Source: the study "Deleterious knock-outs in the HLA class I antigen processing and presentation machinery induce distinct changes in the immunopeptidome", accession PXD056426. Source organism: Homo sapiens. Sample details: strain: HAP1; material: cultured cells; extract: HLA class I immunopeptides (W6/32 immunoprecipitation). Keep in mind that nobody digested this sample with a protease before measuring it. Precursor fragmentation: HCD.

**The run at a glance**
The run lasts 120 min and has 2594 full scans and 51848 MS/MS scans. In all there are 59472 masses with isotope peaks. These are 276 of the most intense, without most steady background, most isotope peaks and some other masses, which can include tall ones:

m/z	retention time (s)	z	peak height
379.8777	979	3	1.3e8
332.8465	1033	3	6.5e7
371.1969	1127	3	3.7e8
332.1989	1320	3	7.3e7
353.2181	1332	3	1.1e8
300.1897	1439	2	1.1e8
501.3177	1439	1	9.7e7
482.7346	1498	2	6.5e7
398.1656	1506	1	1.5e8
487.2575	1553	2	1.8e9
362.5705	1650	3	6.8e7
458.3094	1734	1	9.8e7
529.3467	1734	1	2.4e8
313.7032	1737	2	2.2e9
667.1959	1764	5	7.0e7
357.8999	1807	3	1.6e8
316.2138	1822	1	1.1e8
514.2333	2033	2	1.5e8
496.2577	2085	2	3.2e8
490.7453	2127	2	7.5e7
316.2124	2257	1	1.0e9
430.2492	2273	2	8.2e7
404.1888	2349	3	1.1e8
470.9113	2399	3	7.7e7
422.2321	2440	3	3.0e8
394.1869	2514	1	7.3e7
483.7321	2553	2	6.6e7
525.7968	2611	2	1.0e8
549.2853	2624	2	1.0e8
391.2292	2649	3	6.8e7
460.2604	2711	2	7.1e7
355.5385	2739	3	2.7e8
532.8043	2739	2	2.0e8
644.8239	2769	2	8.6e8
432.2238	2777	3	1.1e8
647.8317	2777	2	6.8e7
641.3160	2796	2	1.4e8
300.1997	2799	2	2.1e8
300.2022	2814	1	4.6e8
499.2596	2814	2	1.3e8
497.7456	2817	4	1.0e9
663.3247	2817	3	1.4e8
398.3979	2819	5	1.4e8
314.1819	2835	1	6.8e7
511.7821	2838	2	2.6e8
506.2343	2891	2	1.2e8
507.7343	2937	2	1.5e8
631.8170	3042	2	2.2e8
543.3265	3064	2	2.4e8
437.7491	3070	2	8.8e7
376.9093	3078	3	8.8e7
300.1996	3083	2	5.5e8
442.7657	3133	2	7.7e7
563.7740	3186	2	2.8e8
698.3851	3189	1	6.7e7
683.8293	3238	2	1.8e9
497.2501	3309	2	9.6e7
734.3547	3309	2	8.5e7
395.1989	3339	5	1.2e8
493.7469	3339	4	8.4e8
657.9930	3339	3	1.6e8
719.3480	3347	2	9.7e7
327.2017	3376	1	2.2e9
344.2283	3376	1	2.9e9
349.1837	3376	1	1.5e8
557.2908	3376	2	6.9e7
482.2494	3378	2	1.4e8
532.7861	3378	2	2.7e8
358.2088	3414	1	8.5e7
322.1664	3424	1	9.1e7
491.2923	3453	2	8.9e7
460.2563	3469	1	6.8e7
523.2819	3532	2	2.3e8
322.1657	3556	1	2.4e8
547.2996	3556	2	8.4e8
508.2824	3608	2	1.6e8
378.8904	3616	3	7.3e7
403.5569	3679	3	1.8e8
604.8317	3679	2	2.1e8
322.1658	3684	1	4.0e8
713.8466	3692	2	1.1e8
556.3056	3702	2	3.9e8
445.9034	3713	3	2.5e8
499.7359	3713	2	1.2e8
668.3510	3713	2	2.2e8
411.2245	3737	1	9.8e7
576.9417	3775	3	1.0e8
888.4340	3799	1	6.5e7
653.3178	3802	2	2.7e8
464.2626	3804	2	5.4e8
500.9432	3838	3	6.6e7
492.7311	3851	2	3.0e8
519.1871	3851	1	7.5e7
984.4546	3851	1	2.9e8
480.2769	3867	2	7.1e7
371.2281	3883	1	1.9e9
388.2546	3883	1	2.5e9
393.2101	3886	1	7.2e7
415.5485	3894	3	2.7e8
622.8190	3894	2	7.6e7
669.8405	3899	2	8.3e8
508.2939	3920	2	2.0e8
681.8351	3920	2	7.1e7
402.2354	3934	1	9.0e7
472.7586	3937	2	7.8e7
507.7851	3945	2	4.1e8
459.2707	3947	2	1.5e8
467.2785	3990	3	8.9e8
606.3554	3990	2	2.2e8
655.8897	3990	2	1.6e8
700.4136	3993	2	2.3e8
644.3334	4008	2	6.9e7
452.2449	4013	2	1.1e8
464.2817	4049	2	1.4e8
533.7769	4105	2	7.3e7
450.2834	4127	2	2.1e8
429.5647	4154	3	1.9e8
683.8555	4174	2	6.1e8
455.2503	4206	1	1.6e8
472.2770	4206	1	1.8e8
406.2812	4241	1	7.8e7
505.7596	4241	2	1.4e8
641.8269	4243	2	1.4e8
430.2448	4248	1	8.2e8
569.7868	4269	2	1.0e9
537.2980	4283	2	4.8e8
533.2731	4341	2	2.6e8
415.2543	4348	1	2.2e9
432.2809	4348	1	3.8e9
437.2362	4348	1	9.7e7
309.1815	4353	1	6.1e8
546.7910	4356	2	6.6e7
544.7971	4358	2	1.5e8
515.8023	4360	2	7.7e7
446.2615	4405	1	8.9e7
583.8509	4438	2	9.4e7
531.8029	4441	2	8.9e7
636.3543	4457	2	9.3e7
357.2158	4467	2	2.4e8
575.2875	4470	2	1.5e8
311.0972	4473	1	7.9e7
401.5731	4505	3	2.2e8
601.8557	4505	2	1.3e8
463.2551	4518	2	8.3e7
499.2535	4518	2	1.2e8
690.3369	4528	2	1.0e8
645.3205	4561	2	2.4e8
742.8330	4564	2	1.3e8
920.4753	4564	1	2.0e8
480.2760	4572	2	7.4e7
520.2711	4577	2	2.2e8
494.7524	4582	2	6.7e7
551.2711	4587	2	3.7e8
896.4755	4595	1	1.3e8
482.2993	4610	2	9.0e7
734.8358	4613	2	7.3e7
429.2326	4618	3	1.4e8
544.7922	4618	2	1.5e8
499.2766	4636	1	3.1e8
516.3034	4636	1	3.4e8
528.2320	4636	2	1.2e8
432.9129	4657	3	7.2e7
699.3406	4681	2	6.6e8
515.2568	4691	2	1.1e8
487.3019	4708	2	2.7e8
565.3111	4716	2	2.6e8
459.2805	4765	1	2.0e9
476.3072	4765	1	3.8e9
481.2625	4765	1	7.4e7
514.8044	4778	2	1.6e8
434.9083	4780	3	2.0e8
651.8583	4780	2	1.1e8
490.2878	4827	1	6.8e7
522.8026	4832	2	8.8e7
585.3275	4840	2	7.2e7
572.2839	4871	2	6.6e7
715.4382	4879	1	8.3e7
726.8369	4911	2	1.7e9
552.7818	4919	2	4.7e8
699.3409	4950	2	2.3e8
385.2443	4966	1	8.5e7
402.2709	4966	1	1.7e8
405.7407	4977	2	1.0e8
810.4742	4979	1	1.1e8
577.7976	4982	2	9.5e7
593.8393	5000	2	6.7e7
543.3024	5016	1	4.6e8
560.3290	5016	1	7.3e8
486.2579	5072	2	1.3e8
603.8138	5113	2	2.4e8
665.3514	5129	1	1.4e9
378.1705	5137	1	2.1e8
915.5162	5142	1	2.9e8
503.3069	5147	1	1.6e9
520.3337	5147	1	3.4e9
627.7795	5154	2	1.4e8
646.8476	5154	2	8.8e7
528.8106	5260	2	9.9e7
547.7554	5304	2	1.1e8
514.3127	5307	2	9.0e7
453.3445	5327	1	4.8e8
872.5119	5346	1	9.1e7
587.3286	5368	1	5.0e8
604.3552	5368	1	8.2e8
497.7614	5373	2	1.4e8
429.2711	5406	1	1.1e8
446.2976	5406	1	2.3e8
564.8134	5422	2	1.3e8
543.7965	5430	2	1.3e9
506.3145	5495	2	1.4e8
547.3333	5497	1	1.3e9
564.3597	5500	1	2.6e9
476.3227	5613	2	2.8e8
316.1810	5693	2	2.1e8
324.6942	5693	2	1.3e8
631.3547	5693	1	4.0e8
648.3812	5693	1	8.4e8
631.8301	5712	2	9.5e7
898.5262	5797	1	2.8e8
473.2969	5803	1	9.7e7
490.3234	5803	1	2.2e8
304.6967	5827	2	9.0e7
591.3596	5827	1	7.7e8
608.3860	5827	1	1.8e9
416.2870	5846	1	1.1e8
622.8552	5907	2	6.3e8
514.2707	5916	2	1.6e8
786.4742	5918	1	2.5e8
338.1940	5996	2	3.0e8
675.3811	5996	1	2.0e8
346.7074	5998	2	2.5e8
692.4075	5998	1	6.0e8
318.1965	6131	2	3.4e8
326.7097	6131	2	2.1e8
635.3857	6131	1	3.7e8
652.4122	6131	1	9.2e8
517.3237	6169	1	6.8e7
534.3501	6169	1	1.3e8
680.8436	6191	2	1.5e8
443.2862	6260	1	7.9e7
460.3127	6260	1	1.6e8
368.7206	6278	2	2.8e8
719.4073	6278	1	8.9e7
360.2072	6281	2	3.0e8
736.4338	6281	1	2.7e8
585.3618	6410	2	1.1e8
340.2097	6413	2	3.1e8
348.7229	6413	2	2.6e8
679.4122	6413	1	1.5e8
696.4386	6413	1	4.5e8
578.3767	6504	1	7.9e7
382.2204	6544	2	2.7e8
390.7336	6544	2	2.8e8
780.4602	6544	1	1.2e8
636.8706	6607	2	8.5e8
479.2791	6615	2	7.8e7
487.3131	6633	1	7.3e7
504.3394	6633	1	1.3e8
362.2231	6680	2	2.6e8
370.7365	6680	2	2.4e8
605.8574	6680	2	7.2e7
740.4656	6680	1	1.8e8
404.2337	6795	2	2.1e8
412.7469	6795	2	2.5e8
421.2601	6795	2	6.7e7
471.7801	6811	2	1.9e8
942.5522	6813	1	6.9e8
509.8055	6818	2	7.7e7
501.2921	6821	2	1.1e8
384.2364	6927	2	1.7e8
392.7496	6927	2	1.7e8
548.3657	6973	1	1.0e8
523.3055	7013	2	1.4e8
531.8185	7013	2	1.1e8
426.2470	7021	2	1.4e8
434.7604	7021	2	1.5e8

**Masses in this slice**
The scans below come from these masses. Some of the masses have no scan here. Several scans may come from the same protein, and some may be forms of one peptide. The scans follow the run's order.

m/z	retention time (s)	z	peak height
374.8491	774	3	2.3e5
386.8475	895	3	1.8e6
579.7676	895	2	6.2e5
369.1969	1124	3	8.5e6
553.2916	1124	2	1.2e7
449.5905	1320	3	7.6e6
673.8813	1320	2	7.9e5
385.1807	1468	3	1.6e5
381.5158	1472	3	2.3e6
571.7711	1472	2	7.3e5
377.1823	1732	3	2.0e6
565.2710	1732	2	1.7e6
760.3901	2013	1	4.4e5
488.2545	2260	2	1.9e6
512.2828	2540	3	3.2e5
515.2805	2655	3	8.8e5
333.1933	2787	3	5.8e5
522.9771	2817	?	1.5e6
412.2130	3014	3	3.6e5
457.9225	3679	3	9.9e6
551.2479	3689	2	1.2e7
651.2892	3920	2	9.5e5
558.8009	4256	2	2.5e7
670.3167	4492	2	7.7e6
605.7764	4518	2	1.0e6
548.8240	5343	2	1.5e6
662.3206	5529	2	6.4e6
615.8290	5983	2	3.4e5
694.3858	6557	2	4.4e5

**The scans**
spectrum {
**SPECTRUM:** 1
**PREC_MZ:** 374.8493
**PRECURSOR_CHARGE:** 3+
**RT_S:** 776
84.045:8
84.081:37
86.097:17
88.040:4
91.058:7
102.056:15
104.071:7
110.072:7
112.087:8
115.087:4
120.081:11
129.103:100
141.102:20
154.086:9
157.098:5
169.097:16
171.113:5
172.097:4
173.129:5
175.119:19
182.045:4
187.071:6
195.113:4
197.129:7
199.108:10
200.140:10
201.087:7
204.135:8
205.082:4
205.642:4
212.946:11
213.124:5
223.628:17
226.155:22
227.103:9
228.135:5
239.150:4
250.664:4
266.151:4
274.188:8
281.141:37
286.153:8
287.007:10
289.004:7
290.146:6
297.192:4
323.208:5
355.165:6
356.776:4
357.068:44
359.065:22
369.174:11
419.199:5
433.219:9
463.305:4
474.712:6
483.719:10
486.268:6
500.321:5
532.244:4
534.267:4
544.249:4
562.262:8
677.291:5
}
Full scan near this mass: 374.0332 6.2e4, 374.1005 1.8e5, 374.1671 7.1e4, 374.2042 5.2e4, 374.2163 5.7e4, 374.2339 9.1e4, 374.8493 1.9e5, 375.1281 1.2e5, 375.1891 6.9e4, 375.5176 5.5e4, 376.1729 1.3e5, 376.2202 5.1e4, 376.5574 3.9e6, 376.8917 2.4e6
Peptide: REFEDRDR
Est. probability: 99%
Source protein: Core-binding factor subunit beta (CBFB, Q13951)
Labelled peaks:
immonium E-H2O: 84.05
immonium D: 88.04
immonium E: 102.06
immonium R-NH3: 112.09
immonium F: 120.08
y1: 175.12
y3²⁺: 223.63
y4²⁺: 281.14
b2: 286.15
y2: 290.15
parent-NH3³⁺: 369.17
y6²⁺: 419.20
b3: 433.22
b7²⁺: 474.71
y7²⁺: 483.72
a4: 534.27
b4-H2O: 544.25
b4: 562.26
b5: 677.29

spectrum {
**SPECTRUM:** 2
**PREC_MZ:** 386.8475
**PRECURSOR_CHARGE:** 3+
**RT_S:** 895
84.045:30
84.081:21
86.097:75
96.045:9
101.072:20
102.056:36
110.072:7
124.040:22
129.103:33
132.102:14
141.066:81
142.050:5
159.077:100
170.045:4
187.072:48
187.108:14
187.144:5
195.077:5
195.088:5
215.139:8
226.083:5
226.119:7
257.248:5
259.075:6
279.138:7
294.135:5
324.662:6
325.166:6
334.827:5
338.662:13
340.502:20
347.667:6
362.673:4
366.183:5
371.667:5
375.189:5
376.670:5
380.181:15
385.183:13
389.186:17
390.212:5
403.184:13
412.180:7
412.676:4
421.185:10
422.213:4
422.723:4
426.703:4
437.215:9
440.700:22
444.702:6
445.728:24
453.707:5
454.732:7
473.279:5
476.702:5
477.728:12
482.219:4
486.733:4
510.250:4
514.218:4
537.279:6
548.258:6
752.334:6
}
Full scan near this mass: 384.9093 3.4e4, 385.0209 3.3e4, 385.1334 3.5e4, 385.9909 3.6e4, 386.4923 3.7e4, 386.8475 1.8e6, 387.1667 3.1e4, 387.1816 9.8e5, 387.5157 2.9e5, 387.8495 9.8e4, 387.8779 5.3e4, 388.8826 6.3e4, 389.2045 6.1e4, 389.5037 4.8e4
Peptide: GEENKGHQM[+15.9949]L
Est. probability: 99%
Source protein: Calcium homeostasis endoplasmic reticulum protein (CHERP, Q8IWX8)
Labelled peaks:
immonium E-H2O: 84.05
immonium K-NH3: 84.08
immonium L/I: 86.10
immonium Q: 101.07
immonium E: 102.06
immonium H: 110.07
y1: 132.10
a2: 159.08
b2: 187.07
y2-CH4SO: 215.14
y2: 279.14
b7²⁺: 376.67
y3-H2O: 389.19
y7-CH4SO²⁺: 390.21
y7²⁺: 422.21
b8²⁺: 440.70
y8-CH4SO²⁺: 454.73
y8-H2O²⁺: 477.73
y8²⁺: 486.73
b9²⁺: 514.22
y5-CH4SO: 537.28
b7: 752.33

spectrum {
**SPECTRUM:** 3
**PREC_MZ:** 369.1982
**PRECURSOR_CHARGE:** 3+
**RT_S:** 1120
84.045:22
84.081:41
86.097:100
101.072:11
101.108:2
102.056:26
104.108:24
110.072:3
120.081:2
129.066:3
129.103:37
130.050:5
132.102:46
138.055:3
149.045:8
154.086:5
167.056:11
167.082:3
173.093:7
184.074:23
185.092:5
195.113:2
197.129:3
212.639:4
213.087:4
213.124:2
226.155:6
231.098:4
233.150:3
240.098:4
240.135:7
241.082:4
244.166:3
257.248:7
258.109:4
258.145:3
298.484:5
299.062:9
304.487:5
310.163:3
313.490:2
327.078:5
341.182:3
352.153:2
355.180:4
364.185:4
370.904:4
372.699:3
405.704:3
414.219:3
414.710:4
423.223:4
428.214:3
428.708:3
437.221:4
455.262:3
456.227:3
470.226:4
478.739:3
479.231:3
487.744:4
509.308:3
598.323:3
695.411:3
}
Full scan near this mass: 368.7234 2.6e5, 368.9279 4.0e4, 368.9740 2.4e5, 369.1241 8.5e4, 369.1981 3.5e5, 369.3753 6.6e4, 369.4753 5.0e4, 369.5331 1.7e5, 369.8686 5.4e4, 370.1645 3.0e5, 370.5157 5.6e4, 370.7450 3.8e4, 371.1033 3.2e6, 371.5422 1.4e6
Peptide: KEKTEQETL
Est. probability: 98%
Source protein: Sperm-associated antigen 5 (SPAG5, Q96R06)
Labelled peaks:
immonium E-H2O: 84.05
immonium K-NH3: 84.08
immonium L/I: 86.10
immonium Q: 101.07
a1: 101.11
immonium E: 102.06
y1: 132.10
y2: 233.15
b2-H2O: 240.14
b2: 258.15
b6-NH3²⁺: 364.19
b6²⁺: 372.70
b7-H2O²⁺: 428.21
b7-NH3²⁺: 428.71
b7²⁺: 437.22
b8-H2O²⁺: 478.74
b8-NH3²⁺: 479.23
b8²⁺: 487.74
b5-H2O: 598.32

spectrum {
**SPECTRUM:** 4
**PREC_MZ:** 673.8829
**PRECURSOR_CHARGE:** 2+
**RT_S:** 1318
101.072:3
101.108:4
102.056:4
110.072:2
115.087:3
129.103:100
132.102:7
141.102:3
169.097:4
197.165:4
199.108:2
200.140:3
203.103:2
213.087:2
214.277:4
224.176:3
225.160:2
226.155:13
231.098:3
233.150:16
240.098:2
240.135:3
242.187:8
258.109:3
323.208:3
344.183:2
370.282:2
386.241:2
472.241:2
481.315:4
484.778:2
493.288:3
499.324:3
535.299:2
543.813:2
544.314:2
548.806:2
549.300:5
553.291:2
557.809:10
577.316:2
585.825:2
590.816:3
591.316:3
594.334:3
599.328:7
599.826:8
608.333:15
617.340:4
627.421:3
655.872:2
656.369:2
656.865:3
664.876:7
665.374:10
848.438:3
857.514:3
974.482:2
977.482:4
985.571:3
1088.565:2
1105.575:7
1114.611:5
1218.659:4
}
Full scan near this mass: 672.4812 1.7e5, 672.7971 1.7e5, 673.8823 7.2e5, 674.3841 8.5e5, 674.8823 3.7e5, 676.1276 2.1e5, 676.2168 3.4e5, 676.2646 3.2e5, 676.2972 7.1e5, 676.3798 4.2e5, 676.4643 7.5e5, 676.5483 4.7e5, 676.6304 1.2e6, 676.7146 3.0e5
Compared with scan 3, the neutral mass is about 241.18 Da heavier. The peaks in common include that scan's y1 and y2. Shifted by that mass, divided by the ion's charge: scan 3's b2 to 499.32 (b4 here), b6²⁺ to 493.29 (b8²⁺ here), b7²⁺ to 557.81 (b9²⁺ here), b8²⁺ to 608.33 (b10²⁺ here).
Peptide: KLKEKTEQETL
Est. probability: 99%
Source protein: Sperm-associated antigen 5 (SPAG5, Q96R06)
Labelled peaks:
immonium Q: 101.07
a1: 101.11
immonium E: 102.06
y1: 132.10
int. TE-CO: 203.10
int. TE-H2O: 213.09
b2-H2O: 224.18
b2-NH3: 225.16
int. TE: 231.10
y2: 233.15
int. EQ-H2O: 240.10
b2: 242.19
int. EQ: 258.11
y3-H2O: 344.18
b3: 370.28
int. KEK: 386.24
y4-H2O: 472.24
b4-H2O: 481.32
b8-NH3²⁺: 484.78
b8²⁺: 493.29
b4: 499.32
b9-H2O²⁺: 548.81
b9-NH3²⁺: 549.30
y9²⁺: 553.29
b9²⁺: 557.81
b10-H2O²⁺: 599.33
b10-NH3²⁺: 599.83
b10²⁺: 608.33
b5: 627.42
parent-H2O²⁺: 664.88
parent-NH3²⁺: 665.37
y7: 848.44
b7: 857.51
y8: 977.48
b8: 985.57
y9: 1105.58
b9: 1114.61
y10: 1218.66

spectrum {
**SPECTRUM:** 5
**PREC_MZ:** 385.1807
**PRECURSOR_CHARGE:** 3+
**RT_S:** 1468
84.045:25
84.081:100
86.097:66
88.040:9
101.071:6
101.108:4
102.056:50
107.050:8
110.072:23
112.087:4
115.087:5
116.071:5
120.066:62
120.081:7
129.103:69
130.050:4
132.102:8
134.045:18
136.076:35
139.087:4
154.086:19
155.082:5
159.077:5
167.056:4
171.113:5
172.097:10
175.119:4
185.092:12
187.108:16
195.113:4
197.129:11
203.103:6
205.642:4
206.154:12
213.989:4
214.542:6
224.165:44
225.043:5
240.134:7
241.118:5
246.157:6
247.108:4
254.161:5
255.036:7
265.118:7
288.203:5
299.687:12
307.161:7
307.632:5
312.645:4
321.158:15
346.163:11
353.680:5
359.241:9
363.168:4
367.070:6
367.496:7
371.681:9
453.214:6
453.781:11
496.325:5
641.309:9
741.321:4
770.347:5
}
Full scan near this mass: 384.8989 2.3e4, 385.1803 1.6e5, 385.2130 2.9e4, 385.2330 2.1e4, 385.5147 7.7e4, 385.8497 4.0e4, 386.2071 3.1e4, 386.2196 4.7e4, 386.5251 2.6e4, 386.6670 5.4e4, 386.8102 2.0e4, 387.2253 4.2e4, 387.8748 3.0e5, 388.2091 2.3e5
Peptide: KM[+15.9949]LDHEYTT
Est. probability: 90%
Source protein: DNA topoisomerase 1 (TOP1, P11387)
Labelled peaks:
immonium E-H2O: 84.05
immonium K-NH3: 84.08
immonium L/I: 86.10
immonium D: 88.04
a1: 101.11
y1-H2O: 102.06
immonium H: 110.07
y1: 120.07
immonium Y: 136.08
b3²⁺: 195.11
y2-H2O: 203.10
b5-NH3²⁺: 312.65
b5²⁺: 321.16
b5: 641.31
b6: 770.35

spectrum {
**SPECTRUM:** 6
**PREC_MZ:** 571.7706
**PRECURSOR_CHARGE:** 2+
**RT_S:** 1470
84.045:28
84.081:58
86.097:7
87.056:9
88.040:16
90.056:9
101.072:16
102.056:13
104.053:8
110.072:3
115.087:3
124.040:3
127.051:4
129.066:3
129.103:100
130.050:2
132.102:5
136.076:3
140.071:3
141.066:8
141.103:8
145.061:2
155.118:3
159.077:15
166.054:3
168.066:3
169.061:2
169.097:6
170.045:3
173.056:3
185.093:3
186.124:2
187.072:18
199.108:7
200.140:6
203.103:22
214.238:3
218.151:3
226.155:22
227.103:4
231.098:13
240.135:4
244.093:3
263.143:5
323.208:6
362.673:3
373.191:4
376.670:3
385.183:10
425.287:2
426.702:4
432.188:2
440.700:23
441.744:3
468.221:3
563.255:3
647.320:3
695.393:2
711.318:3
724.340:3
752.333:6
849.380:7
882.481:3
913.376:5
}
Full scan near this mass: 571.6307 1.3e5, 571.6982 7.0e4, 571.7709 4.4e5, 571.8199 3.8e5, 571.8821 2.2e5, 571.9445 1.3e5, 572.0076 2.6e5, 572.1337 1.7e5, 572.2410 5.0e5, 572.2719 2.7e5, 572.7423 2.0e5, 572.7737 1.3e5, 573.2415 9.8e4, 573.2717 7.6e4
Compared with scan 2, the neutral mass is about 15.99 Da lighter. Recurring here: that scan's b2, b7, b7²⁺, b8²⁺ and y1. Shifted by that mass: that scan's y2 to 263.14.
Peptide: GEENKGHQML
Est. probability: 90%
Source protein: Calcium homeostasis endoplasmic reticulum protein (CHERP, Q8IWX8)
Labelled peaks:
immonium E-H2O: 84.05
immonium K-NH3: 84.08
immonium L/I: 86.10
immonium N: 87.06
immonium Q: 101.07
immonium E: 102.06
immonium M: 104.05
immonium H: 110.07
y1: 132.10
a2: 159.08
b2-H2O: 169.06
b2: 187.07
y2: 263.14
y3-H2O: 373.19
b7²⁺: 376.67
b8-NH3²⁺: 432.19
b8²⁺: 440.70
parent-NH3²⁺: 563.26
a7: 724.34
b7: 752.33

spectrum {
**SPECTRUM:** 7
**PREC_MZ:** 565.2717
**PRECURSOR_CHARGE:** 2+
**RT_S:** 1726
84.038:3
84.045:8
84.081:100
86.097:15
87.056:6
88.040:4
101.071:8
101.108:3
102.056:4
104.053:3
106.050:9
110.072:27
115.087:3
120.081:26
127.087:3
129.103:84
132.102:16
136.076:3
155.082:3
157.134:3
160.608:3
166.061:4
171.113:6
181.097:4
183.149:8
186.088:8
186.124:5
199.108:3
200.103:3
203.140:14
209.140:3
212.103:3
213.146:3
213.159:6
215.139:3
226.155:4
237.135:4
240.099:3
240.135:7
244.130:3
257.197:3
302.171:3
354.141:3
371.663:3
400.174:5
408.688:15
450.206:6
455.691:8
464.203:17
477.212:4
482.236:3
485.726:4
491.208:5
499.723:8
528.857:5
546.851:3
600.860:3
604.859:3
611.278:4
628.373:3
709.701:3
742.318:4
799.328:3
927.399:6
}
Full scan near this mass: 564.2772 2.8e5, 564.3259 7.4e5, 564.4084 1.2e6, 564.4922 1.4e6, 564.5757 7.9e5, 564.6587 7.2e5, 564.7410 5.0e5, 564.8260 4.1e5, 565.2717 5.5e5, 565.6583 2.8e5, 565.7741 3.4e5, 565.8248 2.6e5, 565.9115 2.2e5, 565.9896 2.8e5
Peptide: KESHEMGQAL
Est. probability: 99%
Source protein: Sperm-associated antigen 5 (SPAG5, Q96R06)
Labelled peaks:
immonium E-H2O: 84.05
immonium K-NH3: 84.08
immonium L/I: 86.10
immonium Q: 101.07
a1: 101.11
immonium E: 102.06
immonium M: 104.05
immonium H: 110.07
y1: 132.10
y2: 203.14
b2-H2O: 240.14
int. ESH: 354.14
b6²⁺: 371.66
b7²⁺: 400.17
b8-NH3²⁺: 455.69
b8²⁺: 464.20
b4: 482.24
b9-NH3²⁺: 491.21
b9²⁺: 499.72
b5: 611.28
b6: 742.32
b8: 927.40

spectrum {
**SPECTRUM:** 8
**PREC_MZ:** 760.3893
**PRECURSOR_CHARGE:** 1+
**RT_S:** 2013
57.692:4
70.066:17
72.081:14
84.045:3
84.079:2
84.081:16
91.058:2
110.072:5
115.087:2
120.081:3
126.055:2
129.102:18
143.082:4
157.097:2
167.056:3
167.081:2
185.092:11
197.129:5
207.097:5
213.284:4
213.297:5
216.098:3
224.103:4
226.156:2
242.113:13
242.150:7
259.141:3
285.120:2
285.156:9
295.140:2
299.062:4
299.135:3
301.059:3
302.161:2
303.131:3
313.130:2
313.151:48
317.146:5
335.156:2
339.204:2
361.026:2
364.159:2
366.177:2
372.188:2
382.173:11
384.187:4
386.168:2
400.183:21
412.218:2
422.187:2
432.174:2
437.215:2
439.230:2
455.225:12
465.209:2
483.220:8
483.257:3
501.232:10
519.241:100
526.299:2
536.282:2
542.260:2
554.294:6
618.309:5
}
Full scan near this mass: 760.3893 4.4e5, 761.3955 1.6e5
Peptide: AAVPSGAST
Est. probability: 99%
Source protein: Alpha-enolase (ENO1, P06733) (or a close relative)
Labelled peaks:
immonium P: 70.07
immonium V: 72.08
a2: 115.09
b2: 143.08
int. PS-CO: 157.10
int. PS-H2O: 167.08
int. PS: 185.09
int. VP: 197.13
y2: 207.10
int. SGA: 216.10
int. PSG-H2O: 224.10
int. PSG: 242.11
b3: 242.15
int. SGAS: 303.13
int. PSGA: 313.15
y4-H2O: 317.15
y4: 335.16
b4: 339.20
int. PSGAS: 400.18
y5: 422.19
b6: 483.26
y6-H2O: 501.23
y6: 519.24
a7: 526.30
b7-H2O: 536.28
b7: 554.29
y7: 618.31

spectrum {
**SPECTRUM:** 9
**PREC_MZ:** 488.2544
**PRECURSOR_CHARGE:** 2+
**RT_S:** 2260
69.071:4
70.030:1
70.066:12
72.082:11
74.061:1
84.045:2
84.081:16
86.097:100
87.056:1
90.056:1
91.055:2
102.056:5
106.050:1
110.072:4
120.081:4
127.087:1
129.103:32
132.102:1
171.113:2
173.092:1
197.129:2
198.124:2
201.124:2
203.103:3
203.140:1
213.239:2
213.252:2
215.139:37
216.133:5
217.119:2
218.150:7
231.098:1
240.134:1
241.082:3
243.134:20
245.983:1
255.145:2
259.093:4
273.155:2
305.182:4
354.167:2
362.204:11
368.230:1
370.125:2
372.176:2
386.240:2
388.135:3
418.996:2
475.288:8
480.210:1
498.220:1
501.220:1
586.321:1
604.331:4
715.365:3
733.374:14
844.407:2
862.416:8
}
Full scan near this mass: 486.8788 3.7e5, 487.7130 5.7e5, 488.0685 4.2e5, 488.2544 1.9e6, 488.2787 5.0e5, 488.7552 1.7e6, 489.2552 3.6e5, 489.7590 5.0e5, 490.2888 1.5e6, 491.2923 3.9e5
Peptide: IEEELGSKA
Est. probability: 99%
Source protein: Alpha-enolase (ENO1, P06733)
Labelled peaks:
immonium E-H2O: 84.05
immonium K-NH3: 84.08
immonium L/I: 86.10
y1: 90.06
immonium E: 102.06
int. LG: 171.11
y4-NH3²⁺: 173.09
int. SK-H2O: 198.12
y2-NH3: 201.12
a2: 215.14
int. SK: 216.13
y2: 218.15
int. EE-CO: 231.10
int. EE-H2O: 241.08
b2: 243.13
int. GSK-H2O: 255.15
int. EE: 259.09
int. GSK: 273.16
y3: 305.18
b3-H2O: 354.17
y4: 362.20
int. EEE-H2O: 370.13
b3: 372.18
int. LGSK: 386.24
int. EEE: 388.14
y5: 475.29
b4: 501.22
y6-H2O: 586.32
y6: 604.33
y7-H2O: 715.37
y7: 733.37
y8-H2O: 844.41
y8: 862.42

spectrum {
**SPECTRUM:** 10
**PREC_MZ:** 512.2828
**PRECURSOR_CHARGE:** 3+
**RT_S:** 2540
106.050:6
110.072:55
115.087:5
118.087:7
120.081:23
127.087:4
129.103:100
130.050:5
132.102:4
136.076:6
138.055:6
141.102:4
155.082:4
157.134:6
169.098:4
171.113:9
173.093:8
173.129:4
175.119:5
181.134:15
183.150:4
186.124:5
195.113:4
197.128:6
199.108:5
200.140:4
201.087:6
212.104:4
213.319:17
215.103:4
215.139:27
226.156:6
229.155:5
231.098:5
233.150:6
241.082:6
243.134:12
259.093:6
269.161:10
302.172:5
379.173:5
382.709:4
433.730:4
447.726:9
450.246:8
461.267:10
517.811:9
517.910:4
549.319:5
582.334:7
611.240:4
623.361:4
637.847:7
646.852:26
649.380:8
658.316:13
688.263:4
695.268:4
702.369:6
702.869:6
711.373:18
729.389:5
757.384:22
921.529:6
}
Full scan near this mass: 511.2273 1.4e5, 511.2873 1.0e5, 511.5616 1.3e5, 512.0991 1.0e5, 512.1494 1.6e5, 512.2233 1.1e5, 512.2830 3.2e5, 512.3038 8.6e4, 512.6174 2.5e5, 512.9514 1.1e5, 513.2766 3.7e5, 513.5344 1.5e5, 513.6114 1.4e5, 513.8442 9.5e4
Relative to scan 9, this peptide measures about 559.33 Da heavier. The peaks in common include that scan's b2. Shifted by that mass: scan 9's y1 to 649.38 (y6 here), y4 to 921.53 (y9 here).
Peptide: IEEELGSKAKFAGR
Est. probability: 99%
Source protein: Alpha-enolase (ENO1, P06733)
Labelled peaks:
immonium F: 120.08
y1: 175.12
a2: 215.14
b2: 243.13
y4: 450.25
y9²⁺: 461.27
y10²⁺: 517.81
y11²⁺: 582.33
y12-H2O²⁺: 637.85
y12²⁺: 646.85
y6: 649.38
y13-H2O²⁺: 702.37
y13-H2O²⁺ isotope: 702.87
y13²⁺: 711.37
y9: 921.53

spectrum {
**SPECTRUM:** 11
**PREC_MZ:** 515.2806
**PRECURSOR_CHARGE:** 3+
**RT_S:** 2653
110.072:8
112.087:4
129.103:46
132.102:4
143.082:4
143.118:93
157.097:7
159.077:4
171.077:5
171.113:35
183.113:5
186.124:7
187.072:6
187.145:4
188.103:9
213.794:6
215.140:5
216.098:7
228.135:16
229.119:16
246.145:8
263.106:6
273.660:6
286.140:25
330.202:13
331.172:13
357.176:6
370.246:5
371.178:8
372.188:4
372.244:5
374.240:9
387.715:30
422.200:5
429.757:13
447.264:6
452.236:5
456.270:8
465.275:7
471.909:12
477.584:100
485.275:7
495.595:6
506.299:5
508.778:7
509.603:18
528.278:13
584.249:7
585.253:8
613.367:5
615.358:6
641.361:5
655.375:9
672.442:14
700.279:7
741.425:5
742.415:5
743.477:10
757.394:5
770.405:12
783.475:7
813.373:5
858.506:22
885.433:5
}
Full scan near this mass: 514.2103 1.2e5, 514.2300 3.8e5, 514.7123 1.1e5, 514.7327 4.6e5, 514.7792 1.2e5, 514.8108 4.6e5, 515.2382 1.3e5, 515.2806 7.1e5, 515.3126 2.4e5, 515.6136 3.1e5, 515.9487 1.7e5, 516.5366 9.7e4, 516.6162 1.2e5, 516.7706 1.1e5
Peptide: RELELEDRQSRL
Est. probability: 90%
Source protein: [F-actin]-monooxygenase MICAL3 (MICAL3, Q7RTP6)
Labelled peaks:
immonium R-NH3: 112.09
y1: 132.10
y5²⁺: 330.20
y6²⁺: 387.72
y7²⁺: 452.24
y8²⁺: 508.78
parent-NH3³⁺: 509.60
b4: 528.28
a5: 613.37
b5: 641.36
a6: 742.42
y6-NH3: 757.39
b6: 770.41
b7: 885.43
Probable second peptide in the scan: GLDAGKIKQV, charge 2, m/z 514.81; its peaks: b2 171.11, y2 246.15, b3 286.14, b4 357.18, y3 374.24, b7 655.38, y6 672.44, y7 743.48, b8 783.48, y8 858.51

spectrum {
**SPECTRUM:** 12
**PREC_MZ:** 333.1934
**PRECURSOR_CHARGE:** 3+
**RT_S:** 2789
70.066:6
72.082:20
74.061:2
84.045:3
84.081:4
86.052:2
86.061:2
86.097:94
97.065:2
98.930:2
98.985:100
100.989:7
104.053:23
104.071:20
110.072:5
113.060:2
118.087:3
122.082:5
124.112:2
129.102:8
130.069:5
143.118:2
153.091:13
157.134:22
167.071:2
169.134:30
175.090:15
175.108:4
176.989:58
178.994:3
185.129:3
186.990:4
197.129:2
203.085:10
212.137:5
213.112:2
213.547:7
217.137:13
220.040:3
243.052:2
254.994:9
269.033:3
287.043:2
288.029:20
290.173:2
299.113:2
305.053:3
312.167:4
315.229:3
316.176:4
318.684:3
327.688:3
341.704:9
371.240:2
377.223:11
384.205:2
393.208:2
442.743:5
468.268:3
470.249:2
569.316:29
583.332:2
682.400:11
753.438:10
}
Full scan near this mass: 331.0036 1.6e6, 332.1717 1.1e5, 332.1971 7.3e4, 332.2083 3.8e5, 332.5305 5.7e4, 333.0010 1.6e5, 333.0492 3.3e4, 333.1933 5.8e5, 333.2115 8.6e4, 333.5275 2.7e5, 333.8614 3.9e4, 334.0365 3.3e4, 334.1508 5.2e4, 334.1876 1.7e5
Peptide: LMAITRHGV
Est. probability: 99%
Source protein: DNA-directed RNA polymerase II subunit RPB1 (POLR2A, P24928)
Labelled peaks:
immonium V: 72.08
immonium T: 74.06
immonium L/I: 86.10
immonium M: 104.05
immonium H: 110.07
y1: 118.09
y2: 175.11
a2: 217.14
y3: 312.17
y6²⁺: 341.70
int. ITR: 371.24
y7²⁺: 377.22
y8²⁺: 442.74
y4: 468.27
y5: 569.32
y6: 682.40
y7: 753.44

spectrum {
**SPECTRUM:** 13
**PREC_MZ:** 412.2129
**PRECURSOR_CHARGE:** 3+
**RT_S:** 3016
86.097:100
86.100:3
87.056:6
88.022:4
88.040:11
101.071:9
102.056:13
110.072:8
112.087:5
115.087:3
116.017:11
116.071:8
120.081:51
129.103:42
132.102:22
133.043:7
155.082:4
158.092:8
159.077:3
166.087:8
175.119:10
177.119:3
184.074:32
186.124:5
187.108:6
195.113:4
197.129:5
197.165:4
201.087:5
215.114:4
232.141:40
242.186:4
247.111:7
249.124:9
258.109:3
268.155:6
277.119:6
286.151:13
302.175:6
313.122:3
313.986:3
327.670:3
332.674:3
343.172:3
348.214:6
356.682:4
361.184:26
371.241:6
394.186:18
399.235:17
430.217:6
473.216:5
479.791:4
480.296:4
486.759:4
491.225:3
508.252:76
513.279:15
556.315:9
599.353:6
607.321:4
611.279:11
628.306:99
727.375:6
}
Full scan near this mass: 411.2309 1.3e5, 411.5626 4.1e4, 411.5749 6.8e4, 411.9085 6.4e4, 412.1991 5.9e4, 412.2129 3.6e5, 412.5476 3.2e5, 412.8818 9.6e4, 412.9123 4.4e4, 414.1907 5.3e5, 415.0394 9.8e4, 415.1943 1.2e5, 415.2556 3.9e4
Peptide: REINDVFEGR
Est. probability: 99%
Source protein: Alpha-catulin (CTNNAL1, Q9UBT7)
Labelled peaks:
immonium L/I: 86.10
immonium N: 87.06
immonium D: 88.04
immonium E: 102.06
immonium R-NH3: 112.09
immonium F: 120.08
y1-NH3: 158.09
y1: 175.12
y2-NH3: 215.11
y2: 232.14
int. FE-CO: 249.12
int. FE: 277.12
b2: 286.15
y3-H2O: 343.17
y3: 361.18
a3: 371.24
b3: 399.24
y4-NH3: 491.23
y4: 508.25
b4: 513.28
y5: 607.32
b5-NH3: 611.28
b5: 628.31
b6: 727.38

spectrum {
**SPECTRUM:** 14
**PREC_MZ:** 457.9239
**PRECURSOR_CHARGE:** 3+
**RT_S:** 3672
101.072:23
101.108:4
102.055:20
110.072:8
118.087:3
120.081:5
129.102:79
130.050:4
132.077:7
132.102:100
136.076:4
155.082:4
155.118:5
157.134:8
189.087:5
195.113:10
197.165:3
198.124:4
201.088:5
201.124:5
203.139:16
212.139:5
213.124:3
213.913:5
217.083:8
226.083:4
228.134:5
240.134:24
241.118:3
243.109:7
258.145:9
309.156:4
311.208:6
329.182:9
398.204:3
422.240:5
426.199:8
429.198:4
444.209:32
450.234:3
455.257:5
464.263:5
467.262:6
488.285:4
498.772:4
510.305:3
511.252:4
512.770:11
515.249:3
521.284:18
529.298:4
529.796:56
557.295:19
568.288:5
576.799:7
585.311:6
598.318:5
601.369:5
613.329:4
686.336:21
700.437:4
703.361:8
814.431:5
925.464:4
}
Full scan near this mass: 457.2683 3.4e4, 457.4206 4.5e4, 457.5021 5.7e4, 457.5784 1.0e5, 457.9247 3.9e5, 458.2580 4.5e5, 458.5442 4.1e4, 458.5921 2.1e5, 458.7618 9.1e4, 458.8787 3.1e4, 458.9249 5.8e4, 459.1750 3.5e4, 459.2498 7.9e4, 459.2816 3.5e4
Peptide: KEADIEKLNQAL
Est. probability: 99%
Source protein: Sperm-associated antigen 5 (SPAG5, Q96R06)
Labelled peaks:
immonium Q: 101.07
a1: 101.11
immonium E: 102.06
y1: 132.10
int. EA: 201.09
y2: 203.14
int. LN: 228.13
b2-H2O: 240.13
b2-NH3: 241.12
int. NQ: 243.11
b2: 258.15
b3: 329.18
b4-H2O: 426.20
int. EADI: 429.20
b4: 444.21
b8-H2O²⁺: 455.26
b8²⁺: 464.26
b9-NH3²⁺: 512.77
b9²⁺: 521.28
a5: 529.30
b5: 557.30
b10-NH3²⁺: 576.80
b10²⁺: 585.31
y11-H2O²⁺: 613.33
b6: 686.34
b7: 814.43

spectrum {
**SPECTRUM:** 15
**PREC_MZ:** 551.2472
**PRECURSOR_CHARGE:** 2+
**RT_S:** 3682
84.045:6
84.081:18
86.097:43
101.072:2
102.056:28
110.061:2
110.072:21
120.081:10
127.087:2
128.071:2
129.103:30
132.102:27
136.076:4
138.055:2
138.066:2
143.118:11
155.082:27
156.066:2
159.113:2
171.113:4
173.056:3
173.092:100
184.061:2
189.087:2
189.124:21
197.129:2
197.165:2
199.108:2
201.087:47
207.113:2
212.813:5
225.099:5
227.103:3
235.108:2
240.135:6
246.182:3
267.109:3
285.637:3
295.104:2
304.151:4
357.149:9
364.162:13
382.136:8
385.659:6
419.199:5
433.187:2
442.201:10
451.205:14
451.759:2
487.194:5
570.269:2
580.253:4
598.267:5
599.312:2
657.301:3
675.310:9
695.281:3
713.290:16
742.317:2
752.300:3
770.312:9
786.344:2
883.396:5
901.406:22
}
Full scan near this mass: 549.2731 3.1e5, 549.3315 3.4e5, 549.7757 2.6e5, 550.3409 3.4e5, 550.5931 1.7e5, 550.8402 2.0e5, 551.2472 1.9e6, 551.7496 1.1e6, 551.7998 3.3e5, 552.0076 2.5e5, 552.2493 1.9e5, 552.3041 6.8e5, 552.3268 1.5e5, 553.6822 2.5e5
Peptide: AEPEHSFDGL
Est. probability: 99%
Source protein: Plectin (PLEC, Q15149)
Labelled peaks:
immonium E-H2O: 84.05
immonium L/I: 86.10
immonium E: 102.06
immonium H: 110.07
immonium F: 120.08
y1: 132.10
y2-H2O: 171.11
int. DG: 173.06
a2: 173.09
y2: 189.12
int. EP-CO: 199.11
b2: 201.09
int. SF-CO: 207.11
int. HS: 225.10
int. EP: 227.10
int. SF: 235.11
int. EH: 267.11
y3: 304.15
int. PEH: 364.16
y8-H2O²⁺: 442.20
y8²⁺: 451.21
int. HSFD: 487.19
int. PEHSF: 598.27
y6-H2O: 657.30
y6: 675.31
int. PEHSFD: 713.29
y7-H2O: 786.34
y8-H2O: 883.40
y8: 901.41

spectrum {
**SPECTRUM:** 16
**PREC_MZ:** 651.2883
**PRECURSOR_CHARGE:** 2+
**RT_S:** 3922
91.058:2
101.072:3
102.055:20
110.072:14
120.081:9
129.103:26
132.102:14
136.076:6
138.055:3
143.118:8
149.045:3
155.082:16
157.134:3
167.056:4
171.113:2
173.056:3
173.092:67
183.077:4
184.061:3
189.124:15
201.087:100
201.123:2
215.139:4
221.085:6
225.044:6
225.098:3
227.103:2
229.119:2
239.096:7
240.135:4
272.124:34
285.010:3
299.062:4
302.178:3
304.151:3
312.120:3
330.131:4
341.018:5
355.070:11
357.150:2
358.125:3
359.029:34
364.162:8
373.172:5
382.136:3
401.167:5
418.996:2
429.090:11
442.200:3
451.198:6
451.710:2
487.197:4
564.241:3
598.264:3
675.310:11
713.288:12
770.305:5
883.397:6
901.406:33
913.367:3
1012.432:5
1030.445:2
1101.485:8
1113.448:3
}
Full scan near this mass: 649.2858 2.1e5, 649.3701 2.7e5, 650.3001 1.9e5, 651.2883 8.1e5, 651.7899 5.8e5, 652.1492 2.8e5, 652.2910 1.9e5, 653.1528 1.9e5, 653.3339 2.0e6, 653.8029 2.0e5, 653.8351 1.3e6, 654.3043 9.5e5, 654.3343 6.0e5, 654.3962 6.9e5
Relative to scan 15, this peptide measures about 200.08 Da heavier. Recurring here: scan 15's b2, y1, y2, y3, y6 and y8.
Peptide: AEAEPEHSFDGL
Est. probability: 99%
Source protein: Plectin (PLEC, Q15149)
Labelled peaks:
immonium E: 102.06
immonium H: 110.07
immonium F: 120.08
y1: 132.10
y2-H2O: 171.11
int. DG: 173.06
a2: 173.09
b2-H2O: 183.08
y2: 189.12
b2: 201.09
int. HS: 225.10
int. EP: 227.10
b3: 272.12
y3: 304.15
int. EAE-H2O: 312.12
int. EAE: 330.13
int. PEH: 364.16
a4: 373.17
b4: 401.17
y8-H2O²⁺: 442.20
int. HSFD: 487.20
int. PEHSF: 598.26
y6: 675.31
int. PEHSFD: 713.29
y8-H2O: 883.40
y8: 901.41
y9-H2O: 1012.43
y9: 1030.45
y10: 1101.49
b10: 1113.45

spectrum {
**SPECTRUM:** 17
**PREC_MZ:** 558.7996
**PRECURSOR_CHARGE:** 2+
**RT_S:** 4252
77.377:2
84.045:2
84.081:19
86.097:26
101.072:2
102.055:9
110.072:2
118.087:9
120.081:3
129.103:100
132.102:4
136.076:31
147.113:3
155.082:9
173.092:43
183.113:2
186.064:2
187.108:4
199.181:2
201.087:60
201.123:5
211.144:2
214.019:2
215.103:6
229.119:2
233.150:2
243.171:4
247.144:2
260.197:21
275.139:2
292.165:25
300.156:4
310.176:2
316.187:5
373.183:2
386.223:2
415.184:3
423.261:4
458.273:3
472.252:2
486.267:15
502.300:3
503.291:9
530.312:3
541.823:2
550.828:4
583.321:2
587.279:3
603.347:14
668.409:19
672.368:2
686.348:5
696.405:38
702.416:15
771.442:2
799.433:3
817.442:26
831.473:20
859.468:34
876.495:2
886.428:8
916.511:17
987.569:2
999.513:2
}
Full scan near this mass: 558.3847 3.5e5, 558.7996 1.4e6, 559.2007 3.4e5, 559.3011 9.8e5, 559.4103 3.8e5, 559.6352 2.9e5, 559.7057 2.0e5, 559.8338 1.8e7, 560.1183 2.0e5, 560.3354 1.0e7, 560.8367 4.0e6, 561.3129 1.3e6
Peptide: AEVDVTRDIV
Est. probability: 99%
Source protein: Parafibromin (CDC73, Q6P1J9)
Labelled peaks:
immonium E-H2O: 84.05
immonium L/I: 86.10
immonium E: 102.06
y1: 118.09
a2: 173.09
b2: 201.09
b3: 300.16
int. TRD: 373.18
b4: 415.18
int. DVTR: 472.25
int. TRDI: 486.27
y4: 502.30
y5: 603.35
y6: 702.42
y7-H2O: 799.43
y7: 817.44
b8: 886.43
y8: 916.51
b9: 999.51

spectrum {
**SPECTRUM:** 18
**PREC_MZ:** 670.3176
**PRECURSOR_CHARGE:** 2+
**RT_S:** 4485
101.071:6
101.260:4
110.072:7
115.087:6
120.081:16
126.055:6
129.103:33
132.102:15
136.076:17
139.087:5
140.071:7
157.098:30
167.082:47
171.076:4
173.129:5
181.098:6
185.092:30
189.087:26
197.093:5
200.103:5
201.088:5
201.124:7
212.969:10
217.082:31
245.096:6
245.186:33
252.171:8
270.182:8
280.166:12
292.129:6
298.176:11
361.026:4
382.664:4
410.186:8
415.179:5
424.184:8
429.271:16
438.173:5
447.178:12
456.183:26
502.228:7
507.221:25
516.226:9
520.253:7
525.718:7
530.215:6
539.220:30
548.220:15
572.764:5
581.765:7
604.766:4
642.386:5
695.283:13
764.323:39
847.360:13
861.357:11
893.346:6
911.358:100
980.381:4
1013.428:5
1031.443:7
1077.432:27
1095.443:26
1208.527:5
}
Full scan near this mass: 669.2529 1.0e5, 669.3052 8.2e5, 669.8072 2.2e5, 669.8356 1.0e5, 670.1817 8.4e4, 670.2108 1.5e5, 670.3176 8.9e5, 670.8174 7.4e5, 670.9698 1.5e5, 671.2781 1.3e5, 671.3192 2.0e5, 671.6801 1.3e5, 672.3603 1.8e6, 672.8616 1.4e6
Peptide: SEFREDM[+15.9949]PSIL
Est. probability: 99%
Source protein: THO complex subunit 2 (THOC2, Q8NI27)
Labelled peaks:
immonium F: 120.08
y1: 132.10
int. PS-CO: 157.10
int. PS-H2O: 167.08
int. SI-CO: 173.13
int. PS: 185.09
a2: 189.09
int. SI: 201.12
b2: 217.08
int. M[+15.9949]P: 245.10
y2: 245.19
int. PSI-H2O: 280.17
int. PSI: 298.18
b6²⁺: 382.66
y4: 429.27
b7-H2O²⁺: 447.18
b7²⁺: 456.18
b4: 520.25
b9-H2O²⁺: 539.22
b9²⁺: 548.22
b10²⁺: 604.77
b6: 764.32
b7-CH4SO: 847.36
b7-H2O: 893.35
b7: 911.36
b9-CH4SO: 1031.44
b9-H2O: 1077.43
b9: 1095.44
b10: 1208.53

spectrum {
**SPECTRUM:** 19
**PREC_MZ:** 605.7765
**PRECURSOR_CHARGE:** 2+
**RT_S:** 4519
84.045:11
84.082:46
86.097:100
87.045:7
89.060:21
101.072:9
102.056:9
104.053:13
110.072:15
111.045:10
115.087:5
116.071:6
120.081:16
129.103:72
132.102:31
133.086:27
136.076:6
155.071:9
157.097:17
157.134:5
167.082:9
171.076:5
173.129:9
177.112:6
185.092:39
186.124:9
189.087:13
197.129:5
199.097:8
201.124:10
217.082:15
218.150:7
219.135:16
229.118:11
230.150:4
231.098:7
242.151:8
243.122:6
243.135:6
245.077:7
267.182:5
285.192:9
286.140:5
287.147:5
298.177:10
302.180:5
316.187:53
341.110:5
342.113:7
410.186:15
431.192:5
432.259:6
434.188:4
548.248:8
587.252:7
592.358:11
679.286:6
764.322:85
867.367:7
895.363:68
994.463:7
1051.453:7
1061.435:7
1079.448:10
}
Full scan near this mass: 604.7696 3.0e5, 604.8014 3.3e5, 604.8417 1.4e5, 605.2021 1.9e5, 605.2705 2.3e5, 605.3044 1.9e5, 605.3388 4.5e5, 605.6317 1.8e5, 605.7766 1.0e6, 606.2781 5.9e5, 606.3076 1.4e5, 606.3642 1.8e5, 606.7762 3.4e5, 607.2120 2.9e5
Against scan 18, the neutral mass is about 129.08 Da lighter. The peaks in common include that scan's b2, b6 and y1. Moved by the same mass: scan 18's b10 to 1079.45 (b9 here).
Peptide: SEFREDMPSI
Est. probability: 99%
Source protein: THO complex subunit 2 (THOC2, Q8NI27)
Labelled peaks:
immonium E-H2O: 84.05
immonium L/I: 86.10
immonium E: 102.06
immonium M: 104.05
immonium F: 120.08
y1: 132.10
int. PS-CO: 157.10
int. PS-H2O: 167.08
int. PS: 185.09
a2: 189.09
y2-H2O: 201.12
b2: 217.08
y2: 219.14
int. ED: 245.08
y3-H2O: 298.18
y3: 316.19
int. FRED: 548.25
b6: 764.32
a7: 867.37
b7: 895.36
y8: 994.46
a9: 1051.45
b9-H2O: 1061.44
b9: 1079.45

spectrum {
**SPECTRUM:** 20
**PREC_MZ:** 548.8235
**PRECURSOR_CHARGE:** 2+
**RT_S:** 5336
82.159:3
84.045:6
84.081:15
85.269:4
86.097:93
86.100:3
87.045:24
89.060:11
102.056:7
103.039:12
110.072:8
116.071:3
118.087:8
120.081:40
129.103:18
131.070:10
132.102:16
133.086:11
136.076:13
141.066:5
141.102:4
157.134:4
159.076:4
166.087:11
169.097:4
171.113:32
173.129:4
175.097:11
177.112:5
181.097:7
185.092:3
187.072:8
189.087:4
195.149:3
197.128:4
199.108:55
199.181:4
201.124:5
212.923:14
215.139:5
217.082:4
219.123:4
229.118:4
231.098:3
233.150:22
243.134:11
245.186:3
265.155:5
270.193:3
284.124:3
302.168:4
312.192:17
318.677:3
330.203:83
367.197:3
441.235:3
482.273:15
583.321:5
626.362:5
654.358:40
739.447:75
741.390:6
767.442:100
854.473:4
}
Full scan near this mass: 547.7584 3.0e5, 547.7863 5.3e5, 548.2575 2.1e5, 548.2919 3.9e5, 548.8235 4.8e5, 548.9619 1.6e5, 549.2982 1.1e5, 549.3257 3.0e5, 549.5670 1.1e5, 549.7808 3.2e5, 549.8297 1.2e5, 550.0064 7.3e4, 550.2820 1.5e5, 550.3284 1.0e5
Peptide: RLPDTALPTL
Est. probability: 99%
Source protein: Coronin-7 (CORO7, P57737)
Labelled peaks:
immonium L/I: 86.10
y1: 132.10
int. PT-CO: 171.11
int. PT-H2O: 181.10
int. DT-CO: 189.09
int. PT: 199.11
y2-H2O: 215.14
int. DT: 217.08
y2: 233.15
b2: 270.19
y3-H2O: 312.19
b6-H2O²⁺: 318.68
y3: 330.20
b4: 482.27
b5: 583.32
a6: 626.36
b6: 654.36
a7: 739.45
b7: 767.44

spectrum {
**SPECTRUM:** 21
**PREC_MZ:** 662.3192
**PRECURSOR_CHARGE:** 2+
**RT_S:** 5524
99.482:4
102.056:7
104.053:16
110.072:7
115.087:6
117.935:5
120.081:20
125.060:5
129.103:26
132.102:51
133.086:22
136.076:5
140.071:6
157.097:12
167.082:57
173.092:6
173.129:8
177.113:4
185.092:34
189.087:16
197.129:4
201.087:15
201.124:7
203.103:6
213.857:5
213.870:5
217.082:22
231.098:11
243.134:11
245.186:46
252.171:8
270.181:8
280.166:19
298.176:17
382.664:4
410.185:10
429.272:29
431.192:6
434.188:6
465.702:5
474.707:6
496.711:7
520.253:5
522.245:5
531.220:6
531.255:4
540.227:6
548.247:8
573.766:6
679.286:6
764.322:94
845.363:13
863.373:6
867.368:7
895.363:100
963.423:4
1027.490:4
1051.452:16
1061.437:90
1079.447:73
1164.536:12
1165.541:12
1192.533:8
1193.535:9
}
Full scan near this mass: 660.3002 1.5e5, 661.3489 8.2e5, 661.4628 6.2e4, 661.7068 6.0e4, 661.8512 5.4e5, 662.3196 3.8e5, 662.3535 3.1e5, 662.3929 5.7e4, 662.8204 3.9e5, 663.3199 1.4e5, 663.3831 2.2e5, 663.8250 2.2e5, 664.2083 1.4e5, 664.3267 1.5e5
Against scan 18, this peptide measures about 16.00 Da lighter. Shared peaks include scan 18's b2, b4, b6, b6²⁺, y1, y2 and y4. Shifted by that mass, divided by the ion's charge: scan 18's b7 to 895.36, b9 to 1079.45, b9²⁺ to 540.23, b10 to 1192.53.
Peptide: SEFREDMPSIL
Est. probability: 99%
Source protein: THO complex subunit 2 (THOC2, Q8NI27)
Labelled peaks:
immonium E: 102.06
immonium M: 104.05
immonium F: 120.08
y1: 132.10
int. PS-CO: 157.10
int. PS-H2O: 167.08
int. SI-CO: 173.13
int. PS: 185.09
a2: 189.09
int. SI: 201.12
b2: 217.08
y2: 245.19
int. PSI-H2O: 280.17
int. PSI: 298.18
b6²⁺: 382.66
y4: 429.27
b8²⁺: 496.71
b4: 520.25
b9-H2O²⁺: 531.22
b9²⁺: 540.23
int. FRED: 548.25
b6: 764.32
a7: 867.37
b7: 895.36
a9: 1051.45
b9-H2O: 1061.44
b9: 1079.45
a10: 1164.54
a10 isotope: 1165.54
b10: 1192.53
b10 isotope: 1193.54

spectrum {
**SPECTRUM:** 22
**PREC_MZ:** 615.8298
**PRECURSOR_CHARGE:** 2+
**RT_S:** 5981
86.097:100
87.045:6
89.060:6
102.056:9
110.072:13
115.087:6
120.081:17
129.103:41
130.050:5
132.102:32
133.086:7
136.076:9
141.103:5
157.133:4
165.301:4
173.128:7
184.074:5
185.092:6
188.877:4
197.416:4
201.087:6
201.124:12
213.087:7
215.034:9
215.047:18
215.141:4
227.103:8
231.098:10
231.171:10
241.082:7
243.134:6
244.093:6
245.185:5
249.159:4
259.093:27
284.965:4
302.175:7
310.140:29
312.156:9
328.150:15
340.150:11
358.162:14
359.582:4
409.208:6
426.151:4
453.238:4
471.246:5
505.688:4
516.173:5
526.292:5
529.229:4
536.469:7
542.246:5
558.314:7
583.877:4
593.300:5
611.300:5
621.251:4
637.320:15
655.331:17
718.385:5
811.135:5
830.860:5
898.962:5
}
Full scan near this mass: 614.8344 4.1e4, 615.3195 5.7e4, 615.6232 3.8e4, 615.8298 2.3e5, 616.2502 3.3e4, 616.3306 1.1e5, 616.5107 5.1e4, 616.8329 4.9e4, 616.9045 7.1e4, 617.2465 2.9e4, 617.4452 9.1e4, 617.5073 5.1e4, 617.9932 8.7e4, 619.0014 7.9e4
Peptide: EEVLTTPETVL
Est. probability: 95%
Source protein: Coronin-7 (CORO7, P57737)
Labelled peaks:
immonium L/I: 86.10
a1: 102.06
y1: 132.10
a2: 231.10
y2: 231.17
b2-H2O: 241.08
b2: 259.09
int. TPE-H2O: 310.14
int. TPE: 328.15
b3-H2O: 340.15
b3: 358.16
b4-H2O: 453.24
b4: 471.25
y5: 558.31
b6-H2O: 655.33

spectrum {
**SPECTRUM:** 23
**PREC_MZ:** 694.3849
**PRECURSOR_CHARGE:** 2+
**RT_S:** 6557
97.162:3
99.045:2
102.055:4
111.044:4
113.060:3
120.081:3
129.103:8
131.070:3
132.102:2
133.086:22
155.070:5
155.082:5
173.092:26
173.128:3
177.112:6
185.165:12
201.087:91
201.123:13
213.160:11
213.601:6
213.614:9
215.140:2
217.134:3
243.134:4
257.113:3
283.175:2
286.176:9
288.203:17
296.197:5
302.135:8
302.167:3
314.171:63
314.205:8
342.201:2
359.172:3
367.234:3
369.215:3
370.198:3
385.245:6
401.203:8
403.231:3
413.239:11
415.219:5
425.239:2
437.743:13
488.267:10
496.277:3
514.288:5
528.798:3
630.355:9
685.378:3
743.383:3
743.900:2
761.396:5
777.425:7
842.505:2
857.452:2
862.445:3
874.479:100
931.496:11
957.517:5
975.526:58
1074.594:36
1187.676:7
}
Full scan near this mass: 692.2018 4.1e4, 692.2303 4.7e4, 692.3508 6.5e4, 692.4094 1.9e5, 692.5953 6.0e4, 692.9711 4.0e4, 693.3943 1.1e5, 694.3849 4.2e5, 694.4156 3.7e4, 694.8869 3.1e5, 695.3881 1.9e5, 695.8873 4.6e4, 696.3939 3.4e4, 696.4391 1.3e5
Peptide: AEIVTPFNIDRL
Est. probability: 99%
Source protein: DNA-directed RNA polymerase II subunit RPB1 (POLR2A, P24928)
Labelled peaks:
immonium E: 102.06
immonium F: 120.08
y1: 132.10
a2: 173.09
int. VT-CO: 173.13
int. IV-CO: 185.17
b2: 201.09
int. VT: 201.12
int. IV: 213.16
int. EI-CO: 215.14
int. EI: 243.13
a3: 286.18
y2: 288.20
int. IVT-H2O: 296.20
b3: 314.17
int. IVT: 314.21
int. EIV: 342.20
int. PFN: 359.17
a4: 385.25
y3: 403.23
b4: 413.24
y7²⁺: 437.74
y8²⁺: 488.27
b5-H2O: 496.28
b5: 514.29
y9-H2O²⁺: 528.80
y5: 630.36
parent-H2O²⁺: 685.38
int. PFNIDR: 743.38
y6: 777.43
y7-NH3: 857.45
y7: 874.48
y8-H2O: 957.52
y8: 975.53
y9: 1074.59
y10: 1187.68

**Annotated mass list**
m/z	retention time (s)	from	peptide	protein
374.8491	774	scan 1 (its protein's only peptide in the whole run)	REFEDRDR	CBFB (rests on one peptide)
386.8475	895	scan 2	GEENKGHQM[+15.9949]L	CHERP
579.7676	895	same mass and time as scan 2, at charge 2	GEENKGHQM[+15.9949]L	CHERP
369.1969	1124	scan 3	KEKTEQETL	SPAG5
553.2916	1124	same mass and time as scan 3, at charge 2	KEKTEQETL	SPAG5
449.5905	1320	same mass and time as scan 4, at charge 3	KLKEKTEQETL	SPAG5
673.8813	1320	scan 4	KLKEKTEQETL	SPAG5
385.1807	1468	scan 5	KM[+15.9949]LDHEYTT	TOP1
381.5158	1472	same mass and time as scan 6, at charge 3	GEENKGHQML	CHERP
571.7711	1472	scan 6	GEENKGHQML	CHERP
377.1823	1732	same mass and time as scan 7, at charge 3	KESHEMGQAL	SPAG5
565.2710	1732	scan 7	KESHEMGQAL	SPAG5
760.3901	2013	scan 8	AAVPSGAST	ENO1 (or a close relative)
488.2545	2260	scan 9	IEEELGSKA	ENO1
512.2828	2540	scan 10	IEEELGSKAKFAGR	ENO1
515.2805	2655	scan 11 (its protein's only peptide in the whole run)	RELELEDRQSRL	MICAL3 (rests on one peptide)
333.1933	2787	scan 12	LMAITRHGV	POLR2A
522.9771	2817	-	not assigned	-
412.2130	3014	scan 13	REINDVFEGR	CTNNAL1
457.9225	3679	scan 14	KEADIEKLNQAL	SPAG5
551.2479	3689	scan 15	AEPEHSFDGL	PLEC
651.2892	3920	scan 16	AEAEPEHSFDGL	PLEC
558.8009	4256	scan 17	AEVDVTRDIV	CDC73
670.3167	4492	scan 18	SEFREDM[+15.9949]PSIL	THOC2
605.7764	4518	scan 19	SEFREDMPSI	THOC2
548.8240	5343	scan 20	RLPDTALPTL	CORO7
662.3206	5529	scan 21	SEFREDMPSIL	THOC2
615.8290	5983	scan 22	EEVLTTPETVL	CORO7
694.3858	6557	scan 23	AEIVTPFNIDRL	POLR2A

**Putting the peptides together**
- Scans 3, 4, 7 and 14: 4 peptides of Sperm-associated antigen 5 (SPAG5, Q96R06). These scans cover residues 488-497, 891-901 and 1023-1034 of its 1193 residues.
- Scans 8, 9 and 10: 3 peptides of Alpha-enolase (ENO1, P06733). These scans cover residues 33-41 and 413-426 of its 434 residues. 1 of the peptides could also come from a close relative.
- Scans 12 and 23: 2 peptides of DNA-directed RNA polymerase II subunit RPB1 (POLR2A, P24928). These scans cover residues 391-402 and 1411-1419 of its 1970 residues.
- Scans 15 and 16: 2 peptides of Plectin (PLEC, Q15149). These scans cover residues 2775-2786 of its 4684 residues.
- Scans 18, 19 and 21: 2 peptides of THO complex subunit 2 (THOC2, Q8NI27). These scans cover residues 74-84 of its 1593 residues.
- Scans 20 and 22: 2 peptides of Coronin-7 (CORO7, P57737). These scans cover residues 532-541 and 580-590 of its 925 residues.